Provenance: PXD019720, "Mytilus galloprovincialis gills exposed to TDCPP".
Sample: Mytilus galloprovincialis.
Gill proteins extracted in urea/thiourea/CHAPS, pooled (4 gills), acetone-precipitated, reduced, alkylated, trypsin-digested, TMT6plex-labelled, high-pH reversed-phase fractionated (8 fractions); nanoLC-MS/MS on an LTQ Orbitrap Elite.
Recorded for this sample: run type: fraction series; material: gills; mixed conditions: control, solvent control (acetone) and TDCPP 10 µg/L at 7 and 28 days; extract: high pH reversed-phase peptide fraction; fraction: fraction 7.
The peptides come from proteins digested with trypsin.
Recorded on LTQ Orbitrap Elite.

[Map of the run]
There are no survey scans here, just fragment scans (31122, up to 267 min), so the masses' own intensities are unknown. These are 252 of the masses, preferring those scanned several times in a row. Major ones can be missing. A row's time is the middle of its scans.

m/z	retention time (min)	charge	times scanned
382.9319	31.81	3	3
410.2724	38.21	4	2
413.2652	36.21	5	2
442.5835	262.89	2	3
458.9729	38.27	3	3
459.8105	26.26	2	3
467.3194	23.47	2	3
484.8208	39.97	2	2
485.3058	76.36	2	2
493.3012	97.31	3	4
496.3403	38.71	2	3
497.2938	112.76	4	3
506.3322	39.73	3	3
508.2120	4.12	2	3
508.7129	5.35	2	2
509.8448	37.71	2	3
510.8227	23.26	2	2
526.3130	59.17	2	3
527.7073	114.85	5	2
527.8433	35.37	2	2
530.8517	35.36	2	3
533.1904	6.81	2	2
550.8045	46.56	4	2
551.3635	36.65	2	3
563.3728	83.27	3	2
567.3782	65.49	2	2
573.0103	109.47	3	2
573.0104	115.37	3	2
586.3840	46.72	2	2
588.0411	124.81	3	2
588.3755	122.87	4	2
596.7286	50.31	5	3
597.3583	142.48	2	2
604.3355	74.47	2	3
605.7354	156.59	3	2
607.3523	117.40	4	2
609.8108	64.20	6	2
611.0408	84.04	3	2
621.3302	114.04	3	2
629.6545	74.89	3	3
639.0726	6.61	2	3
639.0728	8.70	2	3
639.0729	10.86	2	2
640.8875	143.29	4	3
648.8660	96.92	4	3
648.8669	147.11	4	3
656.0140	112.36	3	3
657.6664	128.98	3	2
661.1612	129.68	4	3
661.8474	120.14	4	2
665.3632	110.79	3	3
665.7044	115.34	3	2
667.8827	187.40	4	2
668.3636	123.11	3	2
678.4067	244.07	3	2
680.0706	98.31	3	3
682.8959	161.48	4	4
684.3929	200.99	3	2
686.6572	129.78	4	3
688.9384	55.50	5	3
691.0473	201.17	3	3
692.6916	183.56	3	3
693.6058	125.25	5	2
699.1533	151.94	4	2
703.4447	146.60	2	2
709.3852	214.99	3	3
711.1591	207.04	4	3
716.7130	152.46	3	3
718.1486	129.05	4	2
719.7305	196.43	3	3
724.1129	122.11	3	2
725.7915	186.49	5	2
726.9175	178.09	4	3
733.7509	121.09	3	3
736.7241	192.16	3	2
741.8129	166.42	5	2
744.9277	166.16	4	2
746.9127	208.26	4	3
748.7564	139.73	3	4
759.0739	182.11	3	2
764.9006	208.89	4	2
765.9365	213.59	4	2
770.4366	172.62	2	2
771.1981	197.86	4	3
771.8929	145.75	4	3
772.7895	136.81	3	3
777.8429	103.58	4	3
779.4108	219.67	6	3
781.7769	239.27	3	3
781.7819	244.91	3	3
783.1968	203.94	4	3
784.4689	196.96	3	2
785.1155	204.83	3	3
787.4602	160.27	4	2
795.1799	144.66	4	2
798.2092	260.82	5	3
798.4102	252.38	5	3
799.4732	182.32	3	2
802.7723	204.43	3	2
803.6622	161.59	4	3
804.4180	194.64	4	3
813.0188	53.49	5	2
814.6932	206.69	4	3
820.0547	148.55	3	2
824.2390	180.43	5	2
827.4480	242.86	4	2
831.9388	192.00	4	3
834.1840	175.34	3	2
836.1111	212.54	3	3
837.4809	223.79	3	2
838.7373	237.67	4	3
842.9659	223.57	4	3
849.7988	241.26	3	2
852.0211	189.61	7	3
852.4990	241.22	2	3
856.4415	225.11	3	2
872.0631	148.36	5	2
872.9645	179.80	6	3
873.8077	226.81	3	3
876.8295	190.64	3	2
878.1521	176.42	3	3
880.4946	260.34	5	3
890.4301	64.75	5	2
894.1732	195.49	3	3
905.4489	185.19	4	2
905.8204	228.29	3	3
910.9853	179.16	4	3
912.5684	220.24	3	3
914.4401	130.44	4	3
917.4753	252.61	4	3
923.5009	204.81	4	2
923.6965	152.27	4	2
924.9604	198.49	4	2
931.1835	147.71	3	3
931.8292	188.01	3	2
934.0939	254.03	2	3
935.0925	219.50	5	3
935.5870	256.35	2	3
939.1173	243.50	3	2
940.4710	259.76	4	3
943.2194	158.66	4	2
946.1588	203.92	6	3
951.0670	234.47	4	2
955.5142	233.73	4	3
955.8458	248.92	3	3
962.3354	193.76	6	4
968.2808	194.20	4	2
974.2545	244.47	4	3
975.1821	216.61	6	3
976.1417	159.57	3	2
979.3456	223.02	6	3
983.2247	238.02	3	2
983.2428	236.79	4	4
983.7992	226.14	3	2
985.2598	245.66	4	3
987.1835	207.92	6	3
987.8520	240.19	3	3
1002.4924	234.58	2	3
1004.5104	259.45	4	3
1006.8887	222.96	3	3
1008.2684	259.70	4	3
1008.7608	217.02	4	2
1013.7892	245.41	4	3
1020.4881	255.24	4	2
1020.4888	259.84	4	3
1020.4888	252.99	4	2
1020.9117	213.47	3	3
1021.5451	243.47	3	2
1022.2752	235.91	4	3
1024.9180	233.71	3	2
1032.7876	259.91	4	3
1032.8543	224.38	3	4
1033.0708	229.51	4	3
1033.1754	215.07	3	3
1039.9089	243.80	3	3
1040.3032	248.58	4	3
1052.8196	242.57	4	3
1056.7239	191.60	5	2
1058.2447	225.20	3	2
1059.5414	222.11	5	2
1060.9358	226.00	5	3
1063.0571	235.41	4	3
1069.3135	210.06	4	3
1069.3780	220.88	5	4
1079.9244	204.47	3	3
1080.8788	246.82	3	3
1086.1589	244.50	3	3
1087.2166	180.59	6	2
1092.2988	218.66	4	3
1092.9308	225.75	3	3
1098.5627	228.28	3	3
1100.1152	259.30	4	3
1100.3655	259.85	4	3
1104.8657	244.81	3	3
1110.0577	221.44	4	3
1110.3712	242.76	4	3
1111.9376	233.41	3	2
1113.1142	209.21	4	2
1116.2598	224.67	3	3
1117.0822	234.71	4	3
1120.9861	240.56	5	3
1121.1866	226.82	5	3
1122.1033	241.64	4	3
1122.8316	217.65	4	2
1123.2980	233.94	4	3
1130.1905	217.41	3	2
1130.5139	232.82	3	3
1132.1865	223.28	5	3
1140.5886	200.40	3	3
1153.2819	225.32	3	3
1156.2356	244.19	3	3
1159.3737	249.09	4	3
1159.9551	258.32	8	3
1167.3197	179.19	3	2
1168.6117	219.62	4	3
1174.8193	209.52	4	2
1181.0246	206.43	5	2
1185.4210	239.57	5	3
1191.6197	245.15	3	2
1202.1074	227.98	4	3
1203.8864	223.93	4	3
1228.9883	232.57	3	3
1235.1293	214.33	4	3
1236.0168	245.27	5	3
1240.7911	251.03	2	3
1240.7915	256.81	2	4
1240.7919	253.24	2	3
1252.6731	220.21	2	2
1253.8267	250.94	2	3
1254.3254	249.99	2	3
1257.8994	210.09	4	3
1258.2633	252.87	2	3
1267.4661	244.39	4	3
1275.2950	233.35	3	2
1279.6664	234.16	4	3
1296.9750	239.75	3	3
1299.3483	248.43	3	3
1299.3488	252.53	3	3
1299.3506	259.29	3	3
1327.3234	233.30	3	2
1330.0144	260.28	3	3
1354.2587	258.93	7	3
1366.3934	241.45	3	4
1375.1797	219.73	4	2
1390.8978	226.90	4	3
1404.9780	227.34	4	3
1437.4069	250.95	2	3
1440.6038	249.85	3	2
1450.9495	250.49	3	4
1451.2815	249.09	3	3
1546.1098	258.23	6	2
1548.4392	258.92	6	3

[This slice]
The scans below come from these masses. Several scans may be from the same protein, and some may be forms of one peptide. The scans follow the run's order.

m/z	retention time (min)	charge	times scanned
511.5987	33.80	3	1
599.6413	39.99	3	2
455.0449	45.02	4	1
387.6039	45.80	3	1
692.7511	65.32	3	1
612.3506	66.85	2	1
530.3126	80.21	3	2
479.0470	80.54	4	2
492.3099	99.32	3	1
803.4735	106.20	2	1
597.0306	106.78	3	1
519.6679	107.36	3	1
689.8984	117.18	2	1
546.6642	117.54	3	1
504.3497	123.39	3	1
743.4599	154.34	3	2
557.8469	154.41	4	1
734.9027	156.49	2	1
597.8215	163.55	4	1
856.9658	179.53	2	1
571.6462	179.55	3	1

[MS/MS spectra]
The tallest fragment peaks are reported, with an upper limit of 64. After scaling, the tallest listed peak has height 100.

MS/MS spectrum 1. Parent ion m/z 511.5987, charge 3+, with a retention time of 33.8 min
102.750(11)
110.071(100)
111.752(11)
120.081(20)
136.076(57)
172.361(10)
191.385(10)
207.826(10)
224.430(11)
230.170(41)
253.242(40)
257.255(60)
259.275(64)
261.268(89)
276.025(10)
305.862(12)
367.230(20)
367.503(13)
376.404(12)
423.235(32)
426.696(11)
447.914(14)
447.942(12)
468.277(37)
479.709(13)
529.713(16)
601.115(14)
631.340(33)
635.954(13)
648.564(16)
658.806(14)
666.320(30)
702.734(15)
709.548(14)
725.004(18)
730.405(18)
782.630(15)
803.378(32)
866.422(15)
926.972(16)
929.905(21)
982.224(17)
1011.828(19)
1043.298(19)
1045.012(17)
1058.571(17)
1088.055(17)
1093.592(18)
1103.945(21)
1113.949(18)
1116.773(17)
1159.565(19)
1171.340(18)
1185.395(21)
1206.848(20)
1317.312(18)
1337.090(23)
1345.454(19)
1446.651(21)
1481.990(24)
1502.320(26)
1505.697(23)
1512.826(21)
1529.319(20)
Putative peptide: (tmt)-HTYVHQDTFR, confident, 99%
Protein: Transglutaminase 1 (MGAL_10B017019, A0A8B6CK43)
Marked peaks: imm. H at 110.071, imm. Y at 136.076, cleaved tag at 230.170, b2 at 468.277, b3 at 631.340, y6 at 803.378, y3 at 423.235, y5 at 666.320, imm. F at 120.081, b1 at 367.230, b4 at 730.405

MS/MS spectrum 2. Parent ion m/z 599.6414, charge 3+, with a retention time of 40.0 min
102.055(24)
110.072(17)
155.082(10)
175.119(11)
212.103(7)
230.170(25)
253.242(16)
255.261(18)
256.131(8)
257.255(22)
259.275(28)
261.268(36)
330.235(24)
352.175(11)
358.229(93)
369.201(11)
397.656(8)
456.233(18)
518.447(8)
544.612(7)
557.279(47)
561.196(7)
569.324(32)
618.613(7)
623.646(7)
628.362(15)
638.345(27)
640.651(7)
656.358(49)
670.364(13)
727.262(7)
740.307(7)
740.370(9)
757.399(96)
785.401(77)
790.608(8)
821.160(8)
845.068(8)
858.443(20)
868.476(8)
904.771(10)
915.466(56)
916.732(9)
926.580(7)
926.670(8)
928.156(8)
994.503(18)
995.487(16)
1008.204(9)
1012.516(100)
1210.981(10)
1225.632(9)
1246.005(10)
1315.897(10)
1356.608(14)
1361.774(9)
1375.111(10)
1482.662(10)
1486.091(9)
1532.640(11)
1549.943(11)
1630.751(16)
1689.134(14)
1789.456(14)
Putative peptide: (tmt)-QPNSEPGTSITSHGR, confident, 99%
Protein: Transglutaminase 1 (MGAL_10B017019, A0A8B6CK43)
Marked peaks: y10 at 1012.516, y7 at 757.399, b1 at 358.229, b5 at 785.401, y9 at 915.466, b4 at 656.358, y5 at 557.279, b3 at 569.324, b4-H2O at 638.345, cleaved tag at 230.170, imm. E at 102.055, a1 at 330.235, y8 at 858.443, y10-H2O at 994.503, y4 at 456.233, imm. H at 110.072, y10-NH3 at 995.487, a4 at 628.362, y6 at 670.364, y1 at 175.119, y3 at 369.201, y3-NH3 at 352.175, PG internal at 155.082, y7-NH3 at 740.370, PGT internal at 256.131, PN internal at 212.103

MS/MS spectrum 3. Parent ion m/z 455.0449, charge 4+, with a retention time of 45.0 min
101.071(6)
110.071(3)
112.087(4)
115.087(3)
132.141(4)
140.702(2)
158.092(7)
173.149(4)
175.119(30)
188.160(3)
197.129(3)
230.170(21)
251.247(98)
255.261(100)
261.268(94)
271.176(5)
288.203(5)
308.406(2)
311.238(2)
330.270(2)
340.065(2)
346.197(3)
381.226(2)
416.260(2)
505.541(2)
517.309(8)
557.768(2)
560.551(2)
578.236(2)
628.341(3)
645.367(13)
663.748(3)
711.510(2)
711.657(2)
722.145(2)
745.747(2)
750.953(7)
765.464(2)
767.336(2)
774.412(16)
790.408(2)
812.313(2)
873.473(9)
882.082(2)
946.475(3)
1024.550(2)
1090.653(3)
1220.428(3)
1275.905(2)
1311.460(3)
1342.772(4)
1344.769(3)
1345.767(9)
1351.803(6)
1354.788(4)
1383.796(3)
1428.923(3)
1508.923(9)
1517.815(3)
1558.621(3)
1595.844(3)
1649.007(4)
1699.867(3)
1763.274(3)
Putative peptide: (tmt)-K(tmt)K(tmt)VEQTQLR, confident, 99%
Protein: Cilia- and flagella-associated protein 45 (MGAL_10B036346, A0A8B6EZW6)
Marked peaks: y1 at 175.119, cleaved tag at 230.170, y6 at 774.412, y5 at 645.367, y7 at 873.473, y4 at 517.309, y1-NH3 at 158.092, imm. Q at 101.071, y2 at 288.203, y2-NH3 at 271.176, imm. R-NH3 at 112.087, y5-NH3 at 628.341, y3 at 416.260

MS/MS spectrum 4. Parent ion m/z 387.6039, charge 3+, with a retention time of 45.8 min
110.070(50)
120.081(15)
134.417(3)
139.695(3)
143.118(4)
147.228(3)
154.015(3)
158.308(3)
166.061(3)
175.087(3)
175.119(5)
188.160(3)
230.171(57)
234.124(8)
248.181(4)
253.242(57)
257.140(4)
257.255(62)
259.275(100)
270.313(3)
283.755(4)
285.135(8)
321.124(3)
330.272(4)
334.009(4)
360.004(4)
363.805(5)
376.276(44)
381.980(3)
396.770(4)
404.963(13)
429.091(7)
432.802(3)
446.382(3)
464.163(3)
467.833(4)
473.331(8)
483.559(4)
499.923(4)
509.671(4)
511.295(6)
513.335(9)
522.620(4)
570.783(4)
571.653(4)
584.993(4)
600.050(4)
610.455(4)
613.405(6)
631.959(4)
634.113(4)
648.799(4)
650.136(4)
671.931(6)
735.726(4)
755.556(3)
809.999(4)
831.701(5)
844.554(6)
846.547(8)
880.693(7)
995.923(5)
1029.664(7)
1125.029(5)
Putative peptide: no reliable match

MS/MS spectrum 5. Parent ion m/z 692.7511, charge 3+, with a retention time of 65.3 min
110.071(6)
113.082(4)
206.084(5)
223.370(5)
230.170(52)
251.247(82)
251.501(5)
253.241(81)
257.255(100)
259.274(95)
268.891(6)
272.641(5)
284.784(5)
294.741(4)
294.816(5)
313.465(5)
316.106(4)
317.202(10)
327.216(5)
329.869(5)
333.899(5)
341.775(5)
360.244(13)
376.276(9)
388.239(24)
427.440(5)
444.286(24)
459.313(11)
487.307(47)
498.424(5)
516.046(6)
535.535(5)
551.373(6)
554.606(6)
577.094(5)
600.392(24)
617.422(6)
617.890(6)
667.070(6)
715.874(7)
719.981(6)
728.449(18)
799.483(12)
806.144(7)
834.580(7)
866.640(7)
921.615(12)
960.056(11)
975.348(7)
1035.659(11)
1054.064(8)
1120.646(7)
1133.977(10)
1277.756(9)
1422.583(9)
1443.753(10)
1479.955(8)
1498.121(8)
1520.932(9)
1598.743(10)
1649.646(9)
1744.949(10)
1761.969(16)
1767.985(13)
Putative peptide: (tmt)-SAVLQANQNSTK(tmt)K(tmt), confident, 99%
Protein: a variant or close relative of Transglutaminase 1 (MGAL_10B017019, A0A8B6CK43)
Marked peaks: cleaved tag at 230.170, b3 at 487.307, b2 at 388.239, b4 at 600.392, b5 at 728.449, a2 at 360.244, b6 at 799.483, y4 at 921.615, a3 at 459.313, y5 at 1035.659, b1 at 317.202, y1 at 376.276, y7 at 1277.756, y3 at 834.580

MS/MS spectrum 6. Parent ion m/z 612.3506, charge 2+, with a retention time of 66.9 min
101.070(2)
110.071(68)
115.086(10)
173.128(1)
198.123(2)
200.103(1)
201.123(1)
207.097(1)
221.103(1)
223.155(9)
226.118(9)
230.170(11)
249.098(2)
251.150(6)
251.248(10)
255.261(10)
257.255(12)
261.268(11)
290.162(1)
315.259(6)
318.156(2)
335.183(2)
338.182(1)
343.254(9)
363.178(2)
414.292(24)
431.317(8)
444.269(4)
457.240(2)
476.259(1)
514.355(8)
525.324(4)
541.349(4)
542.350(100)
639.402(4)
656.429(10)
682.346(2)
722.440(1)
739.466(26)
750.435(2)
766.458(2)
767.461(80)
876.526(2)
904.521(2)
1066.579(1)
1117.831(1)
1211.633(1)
Putative peptide: (tmt)-IAQPQHIST, confident, 99%
Protein: Cilia- and flagella-associated protein 45 (MGAL_10B036346, A0A8B6EZW6)
Marked peaks: b3 at 542.350, b5 at 767.461, imm. H at 110.071, a5 at 739.466, b2 at 414.292, cleaved tag at 230.170, QP internal at 226.118, HI-CO internal at 223.155, b1 at 343.254, a3 at 514.355, a1 at 315.259, HI internal at 251.150, b4 at 639.402, b3-NH3 at 525.324, a6 at 876.526, PQH internal at 363.178, b5-NH3 at 750.435, b6 at 904.521, y6 at 682.346, QP-CO internal at 198.123, y4 at 457.240, imm. Q at 101.070, HIS internal at 338.182, IS internal at 201.123, y2 at 207.097, IS-CO internal at 173.128, PQHI internal at 476.259, AQ internal at 200.103

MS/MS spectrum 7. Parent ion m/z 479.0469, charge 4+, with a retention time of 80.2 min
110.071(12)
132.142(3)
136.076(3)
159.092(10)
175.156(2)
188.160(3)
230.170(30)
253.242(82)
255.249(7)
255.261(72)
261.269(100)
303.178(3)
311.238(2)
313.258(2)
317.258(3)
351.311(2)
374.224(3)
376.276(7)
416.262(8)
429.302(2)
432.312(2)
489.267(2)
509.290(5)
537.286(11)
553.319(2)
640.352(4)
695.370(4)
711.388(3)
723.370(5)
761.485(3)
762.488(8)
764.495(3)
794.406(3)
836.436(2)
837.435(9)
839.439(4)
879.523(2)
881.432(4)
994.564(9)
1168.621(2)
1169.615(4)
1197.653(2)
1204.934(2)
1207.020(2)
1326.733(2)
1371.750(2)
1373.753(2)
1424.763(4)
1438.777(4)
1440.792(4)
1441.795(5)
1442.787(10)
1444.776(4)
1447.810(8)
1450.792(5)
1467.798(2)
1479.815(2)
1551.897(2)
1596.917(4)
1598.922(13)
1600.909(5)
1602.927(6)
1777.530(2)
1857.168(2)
Putative peptide: (tmt)-K(tmt)YEDWK(tmt)K(tmt), probable, 90%
Protein: protein-disulfide reductase (MGAL_10B069306, A0A8B6C4N8)
Marked peaks: cleaved tag at 230.170, imm. W at 159.092, b4 at 994.564, y1 at 376.276, imm. Y at 136.076, b4-NH3++ at 489.267, y6 at 1326.733, b3 at 879.523

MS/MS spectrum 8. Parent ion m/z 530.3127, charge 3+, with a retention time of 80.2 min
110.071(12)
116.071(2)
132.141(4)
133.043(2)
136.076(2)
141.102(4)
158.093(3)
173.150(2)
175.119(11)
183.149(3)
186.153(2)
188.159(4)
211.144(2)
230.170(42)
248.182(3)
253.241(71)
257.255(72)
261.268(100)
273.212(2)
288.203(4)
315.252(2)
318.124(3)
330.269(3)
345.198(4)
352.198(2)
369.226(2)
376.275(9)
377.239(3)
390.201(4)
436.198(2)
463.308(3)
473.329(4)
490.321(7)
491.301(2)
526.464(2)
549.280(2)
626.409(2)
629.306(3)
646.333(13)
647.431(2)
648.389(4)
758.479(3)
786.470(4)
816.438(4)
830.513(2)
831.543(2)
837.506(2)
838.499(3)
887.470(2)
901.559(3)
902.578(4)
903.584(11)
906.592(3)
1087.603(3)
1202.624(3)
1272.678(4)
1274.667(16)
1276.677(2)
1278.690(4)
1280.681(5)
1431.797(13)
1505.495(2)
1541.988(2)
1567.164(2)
Putative peptide: (tmt)-DK(tmt)AGLPLTC(cam)R, probable, 90%
Protein: Peroxiredoxin 6, 1-Cys peroxiredoxin (MGAL_10B004040, A0A8B6FA66)
Marked peaks: cleaved tag at 230.170, y5 at 646.333, y1 at 175.119, y7 at 816.438, b1 at 345.198, y5-NH3 at 629.306, y2-NH3 at 318.124, y1-NH3 at 158.093, b4 at 830.513, y8 at 887.470, y3 at 436.198, imm. C(cam) at 133.043, y4 at 549.280

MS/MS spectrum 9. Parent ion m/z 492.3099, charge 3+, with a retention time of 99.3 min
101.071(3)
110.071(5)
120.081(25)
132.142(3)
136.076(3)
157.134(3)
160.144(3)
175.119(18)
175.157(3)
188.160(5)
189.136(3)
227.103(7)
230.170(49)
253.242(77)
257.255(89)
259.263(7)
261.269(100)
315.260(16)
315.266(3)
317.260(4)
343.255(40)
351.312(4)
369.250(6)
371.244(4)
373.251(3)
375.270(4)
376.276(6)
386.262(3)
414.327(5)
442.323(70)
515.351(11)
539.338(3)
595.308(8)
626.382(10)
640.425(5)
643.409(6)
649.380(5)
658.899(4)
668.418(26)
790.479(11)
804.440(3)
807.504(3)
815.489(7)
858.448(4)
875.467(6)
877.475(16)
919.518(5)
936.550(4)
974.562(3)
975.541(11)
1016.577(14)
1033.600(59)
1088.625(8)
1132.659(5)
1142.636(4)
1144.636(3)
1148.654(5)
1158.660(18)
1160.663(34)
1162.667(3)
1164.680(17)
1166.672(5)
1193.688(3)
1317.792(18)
Putative peptide: (tmt)-LVPEFQK(tmt)R, confident, 99%
Protein: Peroxiredoxin 6, 1-Cys peroxiredoxin (MGAL_10B004040, A0A8B6FA66)
Marked peaks: b2 at 442.323, y6 at 1033.600, cleaved tag at 230.170, b1 at 343.255, b4 at 668.418, imm. F at 120.081, y1 at 175.119, a1 at 315.260, y6-NH3 at 1016.577, y2-NH3 at 515.351, y4-NH3 at 790.479, b5 at 815.489, y3-NH3 at 643.409, y7 at 1132.659, y5-NH3 at 919.518, a2 at 414.327, a4 at 640.425, y5 at 936.550, imm. Q at 101.071, y4 at 807.504

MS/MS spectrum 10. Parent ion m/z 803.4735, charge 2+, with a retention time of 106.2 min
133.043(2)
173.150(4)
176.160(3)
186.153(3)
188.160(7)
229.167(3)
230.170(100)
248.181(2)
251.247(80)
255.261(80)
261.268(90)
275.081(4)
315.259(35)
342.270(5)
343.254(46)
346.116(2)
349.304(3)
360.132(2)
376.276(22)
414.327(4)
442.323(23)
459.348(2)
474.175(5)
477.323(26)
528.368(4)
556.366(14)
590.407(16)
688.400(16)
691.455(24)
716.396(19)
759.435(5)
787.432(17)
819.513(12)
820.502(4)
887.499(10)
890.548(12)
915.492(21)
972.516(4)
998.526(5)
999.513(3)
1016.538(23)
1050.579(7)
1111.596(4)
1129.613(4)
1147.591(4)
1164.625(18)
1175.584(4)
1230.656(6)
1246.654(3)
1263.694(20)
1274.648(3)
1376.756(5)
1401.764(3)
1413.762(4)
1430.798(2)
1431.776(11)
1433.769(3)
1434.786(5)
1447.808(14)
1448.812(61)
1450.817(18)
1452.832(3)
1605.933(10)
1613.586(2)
Putative peptide: (tmt)-IVNC(cam)AQTLTK(tmt), confident, 99%
Protein: Cilia- and flagella-associated protein 45 (MGAL_10B036346, A0A8B6EZW6)
Marked peaks: cleaved tag at 230.170, b1 at 343.254, a1 at 315.259, y2 at 477.323, y4 at 691.455, b2 at 442.323, b7 at 1016.538, y1 at 376.276, b6 at 915.492, y9 at 1263.694, b4 at 716.396, y8 at 1164.625, b5 at 787.432, y3 at 590.407, a4 at 688.400, b3 at 556.366, y6 at 890.548, y5 at 819.513, p at 1605.933, a6 at 887.499, y7 at 1050.579, a5 at 759.435, NC(cam)AQ internal at 474.175, b7-H2O at 998.526, y8-NH3 at 1147.591, a3 at 528.368, b8 at 1129.613, a2 at 414.327, NC(cam) internal at 275.081, y9-NH3 at 1246.654, b7-NH3 at 999.513, imm. C(cam) at 133.043, C(cam)AQ internal at 360.132, NC(cam)A internal at 346.116

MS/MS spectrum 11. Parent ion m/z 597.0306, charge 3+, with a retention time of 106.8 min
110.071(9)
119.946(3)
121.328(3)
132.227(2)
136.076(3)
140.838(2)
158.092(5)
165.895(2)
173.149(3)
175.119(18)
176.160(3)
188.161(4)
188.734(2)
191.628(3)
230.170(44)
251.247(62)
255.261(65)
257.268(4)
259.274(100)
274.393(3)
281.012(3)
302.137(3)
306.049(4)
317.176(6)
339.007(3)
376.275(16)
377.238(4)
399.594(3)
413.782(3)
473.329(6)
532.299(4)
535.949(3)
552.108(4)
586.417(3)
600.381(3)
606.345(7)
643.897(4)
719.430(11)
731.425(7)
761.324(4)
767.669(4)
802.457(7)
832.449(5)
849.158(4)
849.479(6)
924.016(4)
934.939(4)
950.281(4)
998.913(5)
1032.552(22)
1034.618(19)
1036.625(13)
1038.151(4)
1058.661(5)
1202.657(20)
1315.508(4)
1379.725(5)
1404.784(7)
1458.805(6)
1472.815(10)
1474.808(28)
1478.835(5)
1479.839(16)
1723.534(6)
Putative peptide: (tmt)-K(tmt)AVTEAMLIQAR, probable, 90%
Protein: Cilia- and flagella-associated protein 45 (MGAL_10B036346, A0A8B6EZW6)
Marked peaks: cleaved tag at 230.170, y9 at 1032.552, y11 at 1202.657, y1 at 175.119, y6 at 731.425, y7 at 802.457, y1-NH3 at 158.092, b6 at 1058.661, y5 at 600.381

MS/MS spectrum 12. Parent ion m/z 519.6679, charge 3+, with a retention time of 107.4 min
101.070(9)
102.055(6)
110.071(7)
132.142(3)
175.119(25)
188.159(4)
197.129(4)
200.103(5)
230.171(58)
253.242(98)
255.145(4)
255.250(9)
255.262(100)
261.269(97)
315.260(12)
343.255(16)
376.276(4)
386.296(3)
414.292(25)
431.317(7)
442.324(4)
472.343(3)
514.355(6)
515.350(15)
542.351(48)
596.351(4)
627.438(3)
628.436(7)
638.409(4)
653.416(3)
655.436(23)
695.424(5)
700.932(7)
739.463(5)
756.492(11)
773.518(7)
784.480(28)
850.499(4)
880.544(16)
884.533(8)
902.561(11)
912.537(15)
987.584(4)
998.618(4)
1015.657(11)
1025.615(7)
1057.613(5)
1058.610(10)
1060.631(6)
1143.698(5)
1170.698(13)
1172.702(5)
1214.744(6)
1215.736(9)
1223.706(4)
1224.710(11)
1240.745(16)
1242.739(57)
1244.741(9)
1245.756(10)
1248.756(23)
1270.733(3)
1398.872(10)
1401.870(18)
Putative peptide: (tmt)-LAQLEQIK(tmt)R, confident, 99%
Protein: Cilia- and flagella-associated protein 45 (MGAL_10B036346, A0A8B6EZW6)
Marked peaks: cleaved tag at 230.171, b3 at 542.351, b5 at 784.480, b2 at 414.292, y1 at 175.119, b4 at 655.436, b1 at 343.255, y2-NH3 at 515.350, b6 at 912.537, a1 at 315.260, y6 at 1015.657, y4-NH3 at 756.492, y5 at 902.561, imm. Q at 101.070, y3-NH3 at 628.436, b7 at 1025.615, y4 at 773.518, imm. E at 102.055, a3 at 514.355, y8 at 1214.744, y7 at 1143.698, y6-NH3 at 998.618, b4-NH3 at 638.409, a4 at 627.438, a2 at 386.296

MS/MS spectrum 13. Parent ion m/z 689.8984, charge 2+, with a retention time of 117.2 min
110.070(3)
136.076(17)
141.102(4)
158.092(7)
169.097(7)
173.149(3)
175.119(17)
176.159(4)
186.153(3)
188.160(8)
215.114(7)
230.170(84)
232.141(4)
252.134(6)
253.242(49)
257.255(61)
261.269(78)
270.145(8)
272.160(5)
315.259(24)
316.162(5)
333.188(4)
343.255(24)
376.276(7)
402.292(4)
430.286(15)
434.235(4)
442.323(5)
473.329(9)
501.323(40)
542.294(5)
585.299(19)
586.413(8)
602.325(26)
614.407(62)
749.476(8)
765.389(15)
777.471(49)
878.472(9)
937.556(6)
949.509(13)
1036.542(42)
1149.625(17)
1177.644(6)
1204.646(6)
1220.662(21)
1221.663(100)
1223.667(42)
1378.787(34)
Putative peptide: (tmt)-LSALYPATTGR, confident, 99%
Protein: Peroxiredoxin 6, 1-Cys peroxiredoxin (MGAL_10B004040, A0A8B6FA66)
Marked peaks: cleaved tag at 230.170, b4 at 614.407, b5 at 777.471, y10 at 1036.542, b3 at 501.323, p at 1378.787, y6 at 602.325, a1 at 315.259, b1 at 343.255, y6-NH3 at 585.299, y1 at 175.119, imm. Y at 136.076, b2 at 430.286, y7 at 765.389, y9 at 949.509, a3 at 473.329, y8 at 878.472, PAT internal at 270.145, a4 at 586.413, a5 at 749.476, y1-NH3 at 158.092, PA internal at 169.097, y2-NH3 at 215.114, PAT-H2O internal at 252.134, SAL internal at 272.160, y3-NH3 at 316.162, PA-CO internal at 141.102, y3 at 333.188, y2 at 232.141, y4 at 434.235, a2 at 402.292

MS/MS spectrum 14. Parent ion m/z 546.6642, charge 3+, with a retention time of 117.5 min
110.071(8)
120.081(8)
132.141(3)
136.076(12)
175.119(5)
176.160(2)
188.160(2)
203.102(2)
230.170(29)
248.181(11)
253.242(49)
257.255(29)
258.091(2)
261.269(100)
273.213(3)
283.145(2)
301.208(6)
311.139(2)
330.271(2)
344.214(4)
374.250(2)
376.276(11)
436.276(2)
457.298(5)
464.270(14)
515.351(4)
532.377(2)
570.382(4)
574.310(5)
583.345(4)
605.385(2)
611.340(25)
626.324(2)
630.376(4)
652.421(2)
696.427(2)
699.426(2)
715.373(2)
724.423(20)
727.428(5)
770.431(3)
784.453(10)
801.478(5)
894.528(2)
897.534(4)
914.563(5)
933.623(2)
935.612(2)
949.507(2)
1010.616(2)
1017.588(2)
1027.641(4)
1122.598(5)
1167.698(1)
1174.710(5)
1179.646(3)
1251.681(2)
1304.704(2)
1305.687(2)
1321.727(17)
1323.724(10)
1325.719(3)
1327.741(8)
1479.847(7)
Putative peptide: (tmt)-AYFIIGPDRK(tmt), confident, 99%
Protein: Peroxiredoxin 6, 1-Cys peroxiredoxin (MGAL_10B004040, A0A8B6FA66)
Marked peaks: cleaved tag at 230.170, b3 at 611.340, b4 at 724.423, b2 at 464.270, imm. Y at 136.076, y1 at 376.276, y5-NH3 at 784.453, imm. F at 120.081, b1 at 301.208, y6 at 914.563, y5 at 801.478, y8 at 1174.710, y4-NH3 at 727.428, y3-NH3 at 630.376, y6-NH3 at 897.534, y7 at 1027.641, a3 at 583.345, y2-NH3 at 515.351, a1 at 273.213, y2 at 532.377, b6 at 894.528, y7-NH3 at 1010.616, a2 at 436.276, a4 at 696.427

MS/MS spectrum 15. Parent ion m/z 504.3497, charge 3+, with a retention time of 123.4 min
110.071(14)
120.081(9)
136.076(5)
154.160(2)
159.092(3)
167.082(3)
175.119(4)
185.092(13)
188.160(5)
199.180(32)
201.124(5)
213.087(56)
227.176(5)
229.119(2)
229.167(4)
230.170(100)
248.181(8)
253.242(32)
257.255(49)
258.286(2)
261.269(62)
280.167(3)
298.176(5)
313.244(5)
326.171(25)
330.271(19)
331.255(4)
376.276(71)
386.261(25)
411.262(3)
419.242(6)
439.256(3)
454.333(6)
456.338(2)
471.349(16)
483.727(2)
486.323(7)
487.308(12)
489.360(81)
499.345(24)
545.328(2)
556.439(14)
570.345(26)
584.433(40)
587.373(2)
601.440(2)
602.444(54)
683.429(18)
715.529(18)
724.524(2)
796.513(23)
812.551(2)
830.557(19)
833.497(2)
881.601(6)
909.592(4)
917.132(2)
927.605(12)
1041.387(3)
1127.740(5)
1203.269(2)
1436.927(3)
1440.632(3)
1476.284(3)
Putative peptide: LLK(tmt)PDILIK(tmt), confident, 99%
Protein: Transglutaminase 1 (MGAL_10B017019, A0A8B6CK43)
Marked peaks: cleaved tag at 230.170, y2 at 489.360, y1 at 376.276, y3 at 602.444, b3 at 584.433, a2 at 199.180, K(tmt)PD internal at 570.345, PDI internal at 326.171, b5 at 796.513, y5 at 830.557, y4 at 715.529, LK(tmt)PD internal at 683.429, y2-H2O at 471.349, a3 at 556.439, y6 at 927.605, a6 at 881.601, b2 at 227.176, b6 at 909.592, PDIL internal at 439.256, y5-H2O at 812.551

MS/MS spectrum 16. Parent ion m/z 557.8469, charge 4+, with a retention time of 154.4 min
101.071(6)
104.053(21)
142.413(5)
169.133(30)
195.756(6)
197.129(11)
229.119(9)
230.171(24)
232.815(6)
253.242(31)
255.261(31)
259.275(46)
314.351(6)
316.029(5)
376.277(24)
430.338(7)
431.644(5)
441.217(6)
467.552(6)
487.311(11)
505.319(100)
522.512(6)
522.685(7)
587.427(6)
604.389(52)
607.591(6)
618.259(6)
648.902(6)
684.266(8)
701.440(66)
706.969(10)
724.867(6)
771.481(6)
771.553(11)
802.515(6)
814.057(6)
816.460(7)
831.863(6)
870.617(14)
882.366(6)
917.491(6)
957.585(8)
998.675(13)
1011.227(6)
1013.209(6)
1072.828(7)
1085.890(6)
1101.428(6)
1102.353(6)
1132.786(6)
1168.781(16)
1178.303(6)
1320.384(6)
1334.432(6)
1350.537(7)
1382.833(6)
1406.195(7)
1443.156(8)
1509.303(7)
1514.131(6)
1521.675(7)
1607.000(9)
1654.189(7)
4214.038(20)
Putative peptide: (tmt)-K(tmt)LAVQLGMLDPVEK(tmt), confident, 99%
Protein: Peroxiredoxin 6, 1-Cys peroxiredoxin (MGAL_10B004040, A0A8B6FA66)
Marked peaks: y2 at 505.319, y4 at 701.440, y3 at 604.389, PV-CO internal at 169.133, y1 at 376.277, cleaved tag at 230.171, imm. M at 104.053, b7 at 1168.781, b4 at 870.617, b5 at 998.675, b3 at 771.553, PV internal at 197.129, y2-H2O at 487.311, LD internal at 229.119, y5 at 816.460, b1 at 587.427, imm. Q at 101.071

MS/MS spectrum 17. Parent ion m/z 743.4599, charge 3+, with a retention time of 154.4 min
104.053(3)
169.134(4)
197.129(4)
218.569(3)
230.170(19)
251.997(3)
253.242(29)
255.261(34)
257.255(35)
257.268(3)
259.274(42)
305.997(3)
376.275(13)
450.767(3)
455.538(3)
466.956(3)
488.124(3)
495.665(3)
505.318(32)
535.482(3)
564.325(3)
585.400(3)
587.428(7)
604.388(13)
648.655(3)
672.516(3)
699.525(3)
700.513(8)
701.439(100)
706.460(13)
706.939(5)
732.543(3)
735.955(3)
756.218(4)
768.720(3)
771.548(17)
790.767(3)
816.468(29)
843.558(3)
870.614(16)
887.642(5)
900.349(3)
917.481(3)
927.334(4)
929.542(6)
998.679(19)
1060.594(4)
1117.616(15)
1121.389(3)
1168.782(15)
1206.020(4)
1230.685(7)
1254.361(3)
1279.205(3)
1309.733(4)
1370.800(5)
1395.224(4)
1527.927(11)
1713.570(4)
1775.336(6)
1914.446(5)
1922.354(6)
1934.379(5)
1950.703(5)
Same neutral mass as scan 16, at another charge and at about the same time. Shared peaks include scan 16's b4, b5, b7, y1, y2, y3, y4 and y5.
Putative peptide: (tmt)-K(tmt)LAVQLGMLDPVEK(tmt), confident, 99%
Protein: Peroxiredoxin 6, 1-Cys peroxiredoxin (MGAL_10B004040, A0A8B6FA66)
Marked peaks: y4 at 701.439, y2 at 505.318, y5 at 816.468, cleaved tag at 230.170, b5 at 998.679, b3 at 771.548, b4 at 870.614, y8 at 1117.616, b7 at 1168.782, y1 at 376.275, y3 at 604.388, b10 at 1527.927, b2 at 700.513, b1 at 587.428, y9 at 1230.685, y6 at 929.542, PV-CO internal at 169.134, PV internal at 197.129, y7 at 1060.594, imm. M at 104.053, a2 at 672.516

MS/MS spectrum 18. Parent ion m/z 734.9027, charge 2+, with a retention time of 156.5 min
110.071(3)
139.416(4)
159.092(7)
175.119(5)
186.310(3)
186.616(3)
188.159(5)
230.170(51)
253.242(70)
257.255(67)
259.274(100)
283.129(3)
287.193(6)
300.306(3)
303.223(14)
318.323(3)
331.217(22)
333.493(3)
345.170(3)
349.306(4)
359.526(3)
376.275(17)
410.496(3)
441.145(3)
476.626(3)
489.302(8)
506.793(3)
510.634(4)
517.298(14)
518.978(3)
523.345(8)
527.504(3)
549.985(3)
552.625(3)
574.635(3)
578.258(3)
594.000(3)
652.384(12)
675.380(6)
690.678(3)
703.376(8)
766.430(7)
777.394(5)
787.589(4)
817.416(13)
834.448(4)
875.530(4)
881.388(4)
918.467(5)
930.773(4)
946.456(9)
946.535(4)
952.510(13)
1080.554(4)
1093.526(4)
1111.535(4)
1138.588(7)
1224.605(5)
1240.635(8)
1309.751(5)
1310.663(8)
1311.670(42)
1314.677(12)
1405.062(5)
Putative peptide: (tmt)-TWWNEFK(tmt), confident, 99%
Protein: Uncharacterized protein (MGAL_10B053322, A0A8B6FGF4)
Marked peaks: cleaved tag at 230.170, b1 at 331.217, y1 at 376.275, b2 at 517.298, a1 at 303.223, y5 at 952.510, b4 at 817.416, y3 at 652.384, b5 at 946.456, b3 at 703.376, y2 at 523.345, a2 at 489.302, y6 at 1138.588, imm. W at 159.092, y4 at 766.430, a3 at 675.380, a5 at 918.467, b6 at 1093.526

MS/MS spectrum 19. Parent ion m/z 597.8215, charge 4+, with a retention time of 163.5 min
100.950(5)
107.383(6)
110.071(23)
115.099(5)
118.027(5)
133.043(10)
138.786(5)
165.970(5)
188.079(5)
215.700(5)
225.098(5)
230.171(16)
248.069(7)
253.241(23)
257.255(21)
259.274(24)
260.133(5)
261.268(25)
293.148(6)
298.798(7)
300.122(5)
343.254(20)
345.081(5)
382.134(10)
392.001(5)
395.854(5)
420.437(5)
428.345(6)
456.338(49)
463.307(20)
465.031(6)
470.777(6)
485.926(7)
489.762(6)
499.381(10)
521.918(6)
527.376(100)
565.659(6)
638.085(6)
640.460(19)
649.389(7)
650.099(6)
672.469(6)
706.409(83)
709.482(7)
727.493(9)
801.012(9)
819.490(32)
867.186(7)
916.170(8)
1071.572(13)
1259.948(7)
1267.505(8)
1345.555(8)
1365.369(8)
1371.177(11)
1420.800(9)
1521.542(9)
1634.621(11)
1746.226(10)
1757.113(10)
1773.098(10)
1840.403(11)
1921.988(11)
Putative peptide: (tmt)-LIALSC(cam)DSVEDHLGWSK(tmt), confident, 99%
Protein: Peroxiredoxin 6, 1-Cys peroxiredoxin (MGAL_10B004040, A0A8B6FA66)
Marked peaks: b3 at 527.376, y4 at 706.409, b2 at 456.338, y5 at 819.490, imm. H at 110.071, b1 at 343.254, y2 at 463.307, b4 at 640.460, cleaved tag at 230.171, y7 at 1071.572, imm. C(cam) at 133.043, a3 at 499.381, EDH internal at 382.134, b5 at 727.493, SC(cam) internal at 248.069, y3 at 649.389, b5-H2O at 709.482, a2 at 428.345

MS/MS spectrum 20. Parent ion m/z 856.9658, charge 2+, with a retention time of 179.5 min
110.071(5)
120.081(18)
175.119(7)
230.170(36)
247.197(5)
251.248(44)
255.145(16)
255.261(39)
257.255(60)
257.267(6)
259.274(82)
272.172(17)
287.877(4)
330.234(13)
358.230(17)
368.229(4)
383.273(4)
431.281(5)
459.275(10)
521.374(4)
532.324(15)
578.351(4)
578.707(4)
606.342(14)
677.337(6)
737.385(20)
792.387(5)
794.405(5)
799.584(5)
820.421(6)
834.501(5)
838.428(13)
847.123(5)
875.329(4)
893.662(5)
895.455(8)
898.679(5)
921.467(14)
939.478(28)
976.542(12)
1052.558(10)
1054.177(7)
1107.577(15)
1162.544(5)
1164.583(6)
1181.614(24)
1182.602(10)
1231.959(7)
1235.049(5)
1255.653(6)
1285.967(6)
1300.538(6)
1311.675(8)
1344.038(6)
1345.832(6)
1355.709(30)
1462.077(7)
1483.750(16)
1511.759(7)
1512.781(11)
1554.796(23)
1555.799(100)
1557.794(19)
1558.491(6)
Putative peptide: (tmt)-QTFMTTIEFLPR, confident, 99%
Protein: Transglutaminase 1 (MGAL_10B017019, A0A8B6CK43)
Marked peaks: cleaved tag at 230.170, y11 at 1355.709, b6 at 939.478, b8 at 1181.614, b4 at 737.385, imm. F at 120.081, b1 at 358.230, y2 at 272.172, y2-NH3 at 255.145, y4 at 532.324, y9 at 1107.577, b3 at 606.342, b6-H2O at 921.467, a1 at 330.234, b5 at 838.428, y8 at 976.542, b7 at 1052.558, b2 at 459.275, y1 at 175.119, b5-H2O at 820.421, b8-NH3 at 1164.583, a2 at 431.281, y3-NH3 at 368.229, a3 at 578.351

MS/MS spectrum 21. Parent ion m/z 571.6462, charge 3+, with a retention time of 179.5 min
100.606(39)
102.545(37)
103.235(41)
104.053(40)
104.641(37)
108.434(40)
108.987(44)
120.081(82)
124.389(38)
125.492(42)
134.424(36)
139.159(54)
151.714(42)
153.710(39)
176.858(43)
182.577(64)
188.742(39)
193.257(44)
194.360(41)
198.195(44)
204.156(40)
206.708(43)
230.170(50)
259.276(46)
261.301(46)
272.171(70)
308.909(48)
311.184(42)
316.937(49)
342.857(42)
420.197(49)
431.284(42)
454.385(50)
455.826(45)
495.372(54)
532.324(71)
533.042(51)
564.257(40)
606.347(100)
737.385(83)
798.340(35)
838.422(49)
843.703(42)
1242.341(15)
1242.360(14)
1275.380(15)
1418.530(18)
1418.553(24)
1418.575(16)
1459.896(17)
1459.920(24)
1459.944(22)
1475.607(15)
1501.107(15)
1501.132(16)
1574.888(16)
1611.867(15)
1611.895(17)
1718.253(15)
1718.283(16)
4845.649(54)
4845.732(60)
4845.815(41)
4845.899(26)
Same neutral mass as scan 20, in a different charge state and at about the same time. Shared peaks include scan 20's b3, b4, y2 and y4.
Putative peptide: (tmt)-QTFMTTIEFLPR, probable, 90%
Protein: Transglutaminase 1 (MGAL_10B017019, A0A8B6CK43)
Marked peaks: b3 at 606.347, b4 at 737.385, imm. F at 120.081, y4 at 532.324, y2 at 272.171, cleaved tag at 230.170, a2 at 431.284, imm. M at 104.053

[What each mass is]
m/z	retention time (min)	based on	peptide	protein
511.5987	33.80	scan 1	(tmt)-HTYVHQDTFR	Transglutaminase 1 (A0A8B6CK43)
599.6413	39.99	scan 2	(tmt)-QPNSEPGTSITSHGR	Transglutaminase 1 (A0A8B6CK43)
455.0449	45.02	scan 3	(tmt)-K(tmt)K(tmt)VEQTQLR	Cilia- and flagella-associated protein 45 (A0A8B6EZW6)
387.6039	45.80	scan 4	not assigned	-
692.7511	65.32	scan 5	(tmt)-SAVLQANQNSTK(tmt)K(tmt)	a variant or close relative of Transglutaminase 1 (A0A8B6CK43)
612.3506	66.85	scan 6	(tmt)-IAQPQHIST	Cilia- and flagella-associated protein 45 (A0A8B6EZW6)
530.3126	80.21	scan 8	(tmt)-DK(tmt)AGLPLTC(cam)R	Peroxiredoxin 6, 1-Cys peroxiredoxin (A0A8B6FA66)
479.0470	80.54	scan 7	(tmt)-K(tmt)YEDWK(tmt)K(tmt)	protein-disulfide reductase (A0A8B6C4N8)
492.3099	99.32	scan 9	(tmt)-LVPEFQK(tmt)R	Peroxiredoxin 6, 1-Cys peroxiredoxin (A0A8B6FA66)
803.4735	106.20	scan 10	(tmt)-IVNC(cam)AQTLTK(tmt)	Cilia- and flagella-associated protein 45 (A0A8B6EZW6)
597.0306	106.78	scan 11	(tmt)-K(tmt)AVTEAMLIQAR	Cilia- and flagella-associated protein 45 (A0A8B6EZW6)
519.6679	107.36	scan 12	(tmt)-LAQLEQIK(tmt)R	Cilia- and flagella-associated protein 45 (A0A8B6EZW6)
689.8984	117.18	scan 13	(tmt)-LSALYPATTGR	Peroxiredoxin 6, 1-Cys peroxiredoxin (A0A8B6FA66)
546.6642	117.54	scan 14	(tmt)-AYFIIGPDRK(tmt)	Peroxiredoxin 6, 1-Cys peroxiredoxin (A0A8B6FA66)
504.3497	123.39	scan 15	LLK(tmt)PDILIK(tmt)	Transglutaminase 1 (A0A8B6CK43)
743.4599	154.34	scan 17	(tmt)-K(tmt)LAVQLGMLDPVEK(tmt)	Peroxiredoxin 6, 1-Cys peroxiredoxin (A0A8B6FA66)
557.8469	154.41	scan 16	(tmt)-K(tmt)LAVQLGMLDPVEK(tmt)	Peroxiredoxin 6, 1-Cys peroxiredoxin (A0A8B6FA66)
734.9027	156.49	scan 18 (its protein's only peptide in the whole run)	(tmt)-TWWNEFK(tmt)	Uncharacterized protein (A0A8B6FGF4) (rests on one peptide)
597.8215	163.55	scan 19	(tmt)-LIALSC(cam)DSVEDHLGWSK(tmt)	Peroxiredoxin 6, 1-Cys peroxiredoxin (A0A8B6FA66)
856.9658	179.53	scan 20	(tmt)-QTFMTTIEFLPR	Transglutaminase 1 (A0A8B6CK43)
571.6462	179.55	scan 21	(tmt)-QTFMTTIEFLPR	Transglutaminase 1 (A0A8B6CK43)

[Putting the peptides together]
- Scans 1, 2, 5, 15, 20 and 21: 5 peptides of Transglutaminase 1 (MGAL_10B017019, A0A8B6CK43) or of its close relatives.
- Scans 3, 6, 10, 11 and 12: 5 peptides of Cilia- and flagella-associated protein 45 (MGAL_10B036346, A0A8B6EZW6). These scans cover residues 122-131, 135-143, 314-322, 423-434 and 552-560 of its 560 residues.
- Scans 8, 9, 13, 14, 16, 17 and 19: 6 peptides of Peroxiredoxin 6, 1-Cys peroxiredoxin (MGAL_10B004040, A0A8B6FA66). These scans cover residues 63-70, 74-90, 113-146 and 149-159 of its 227 residues.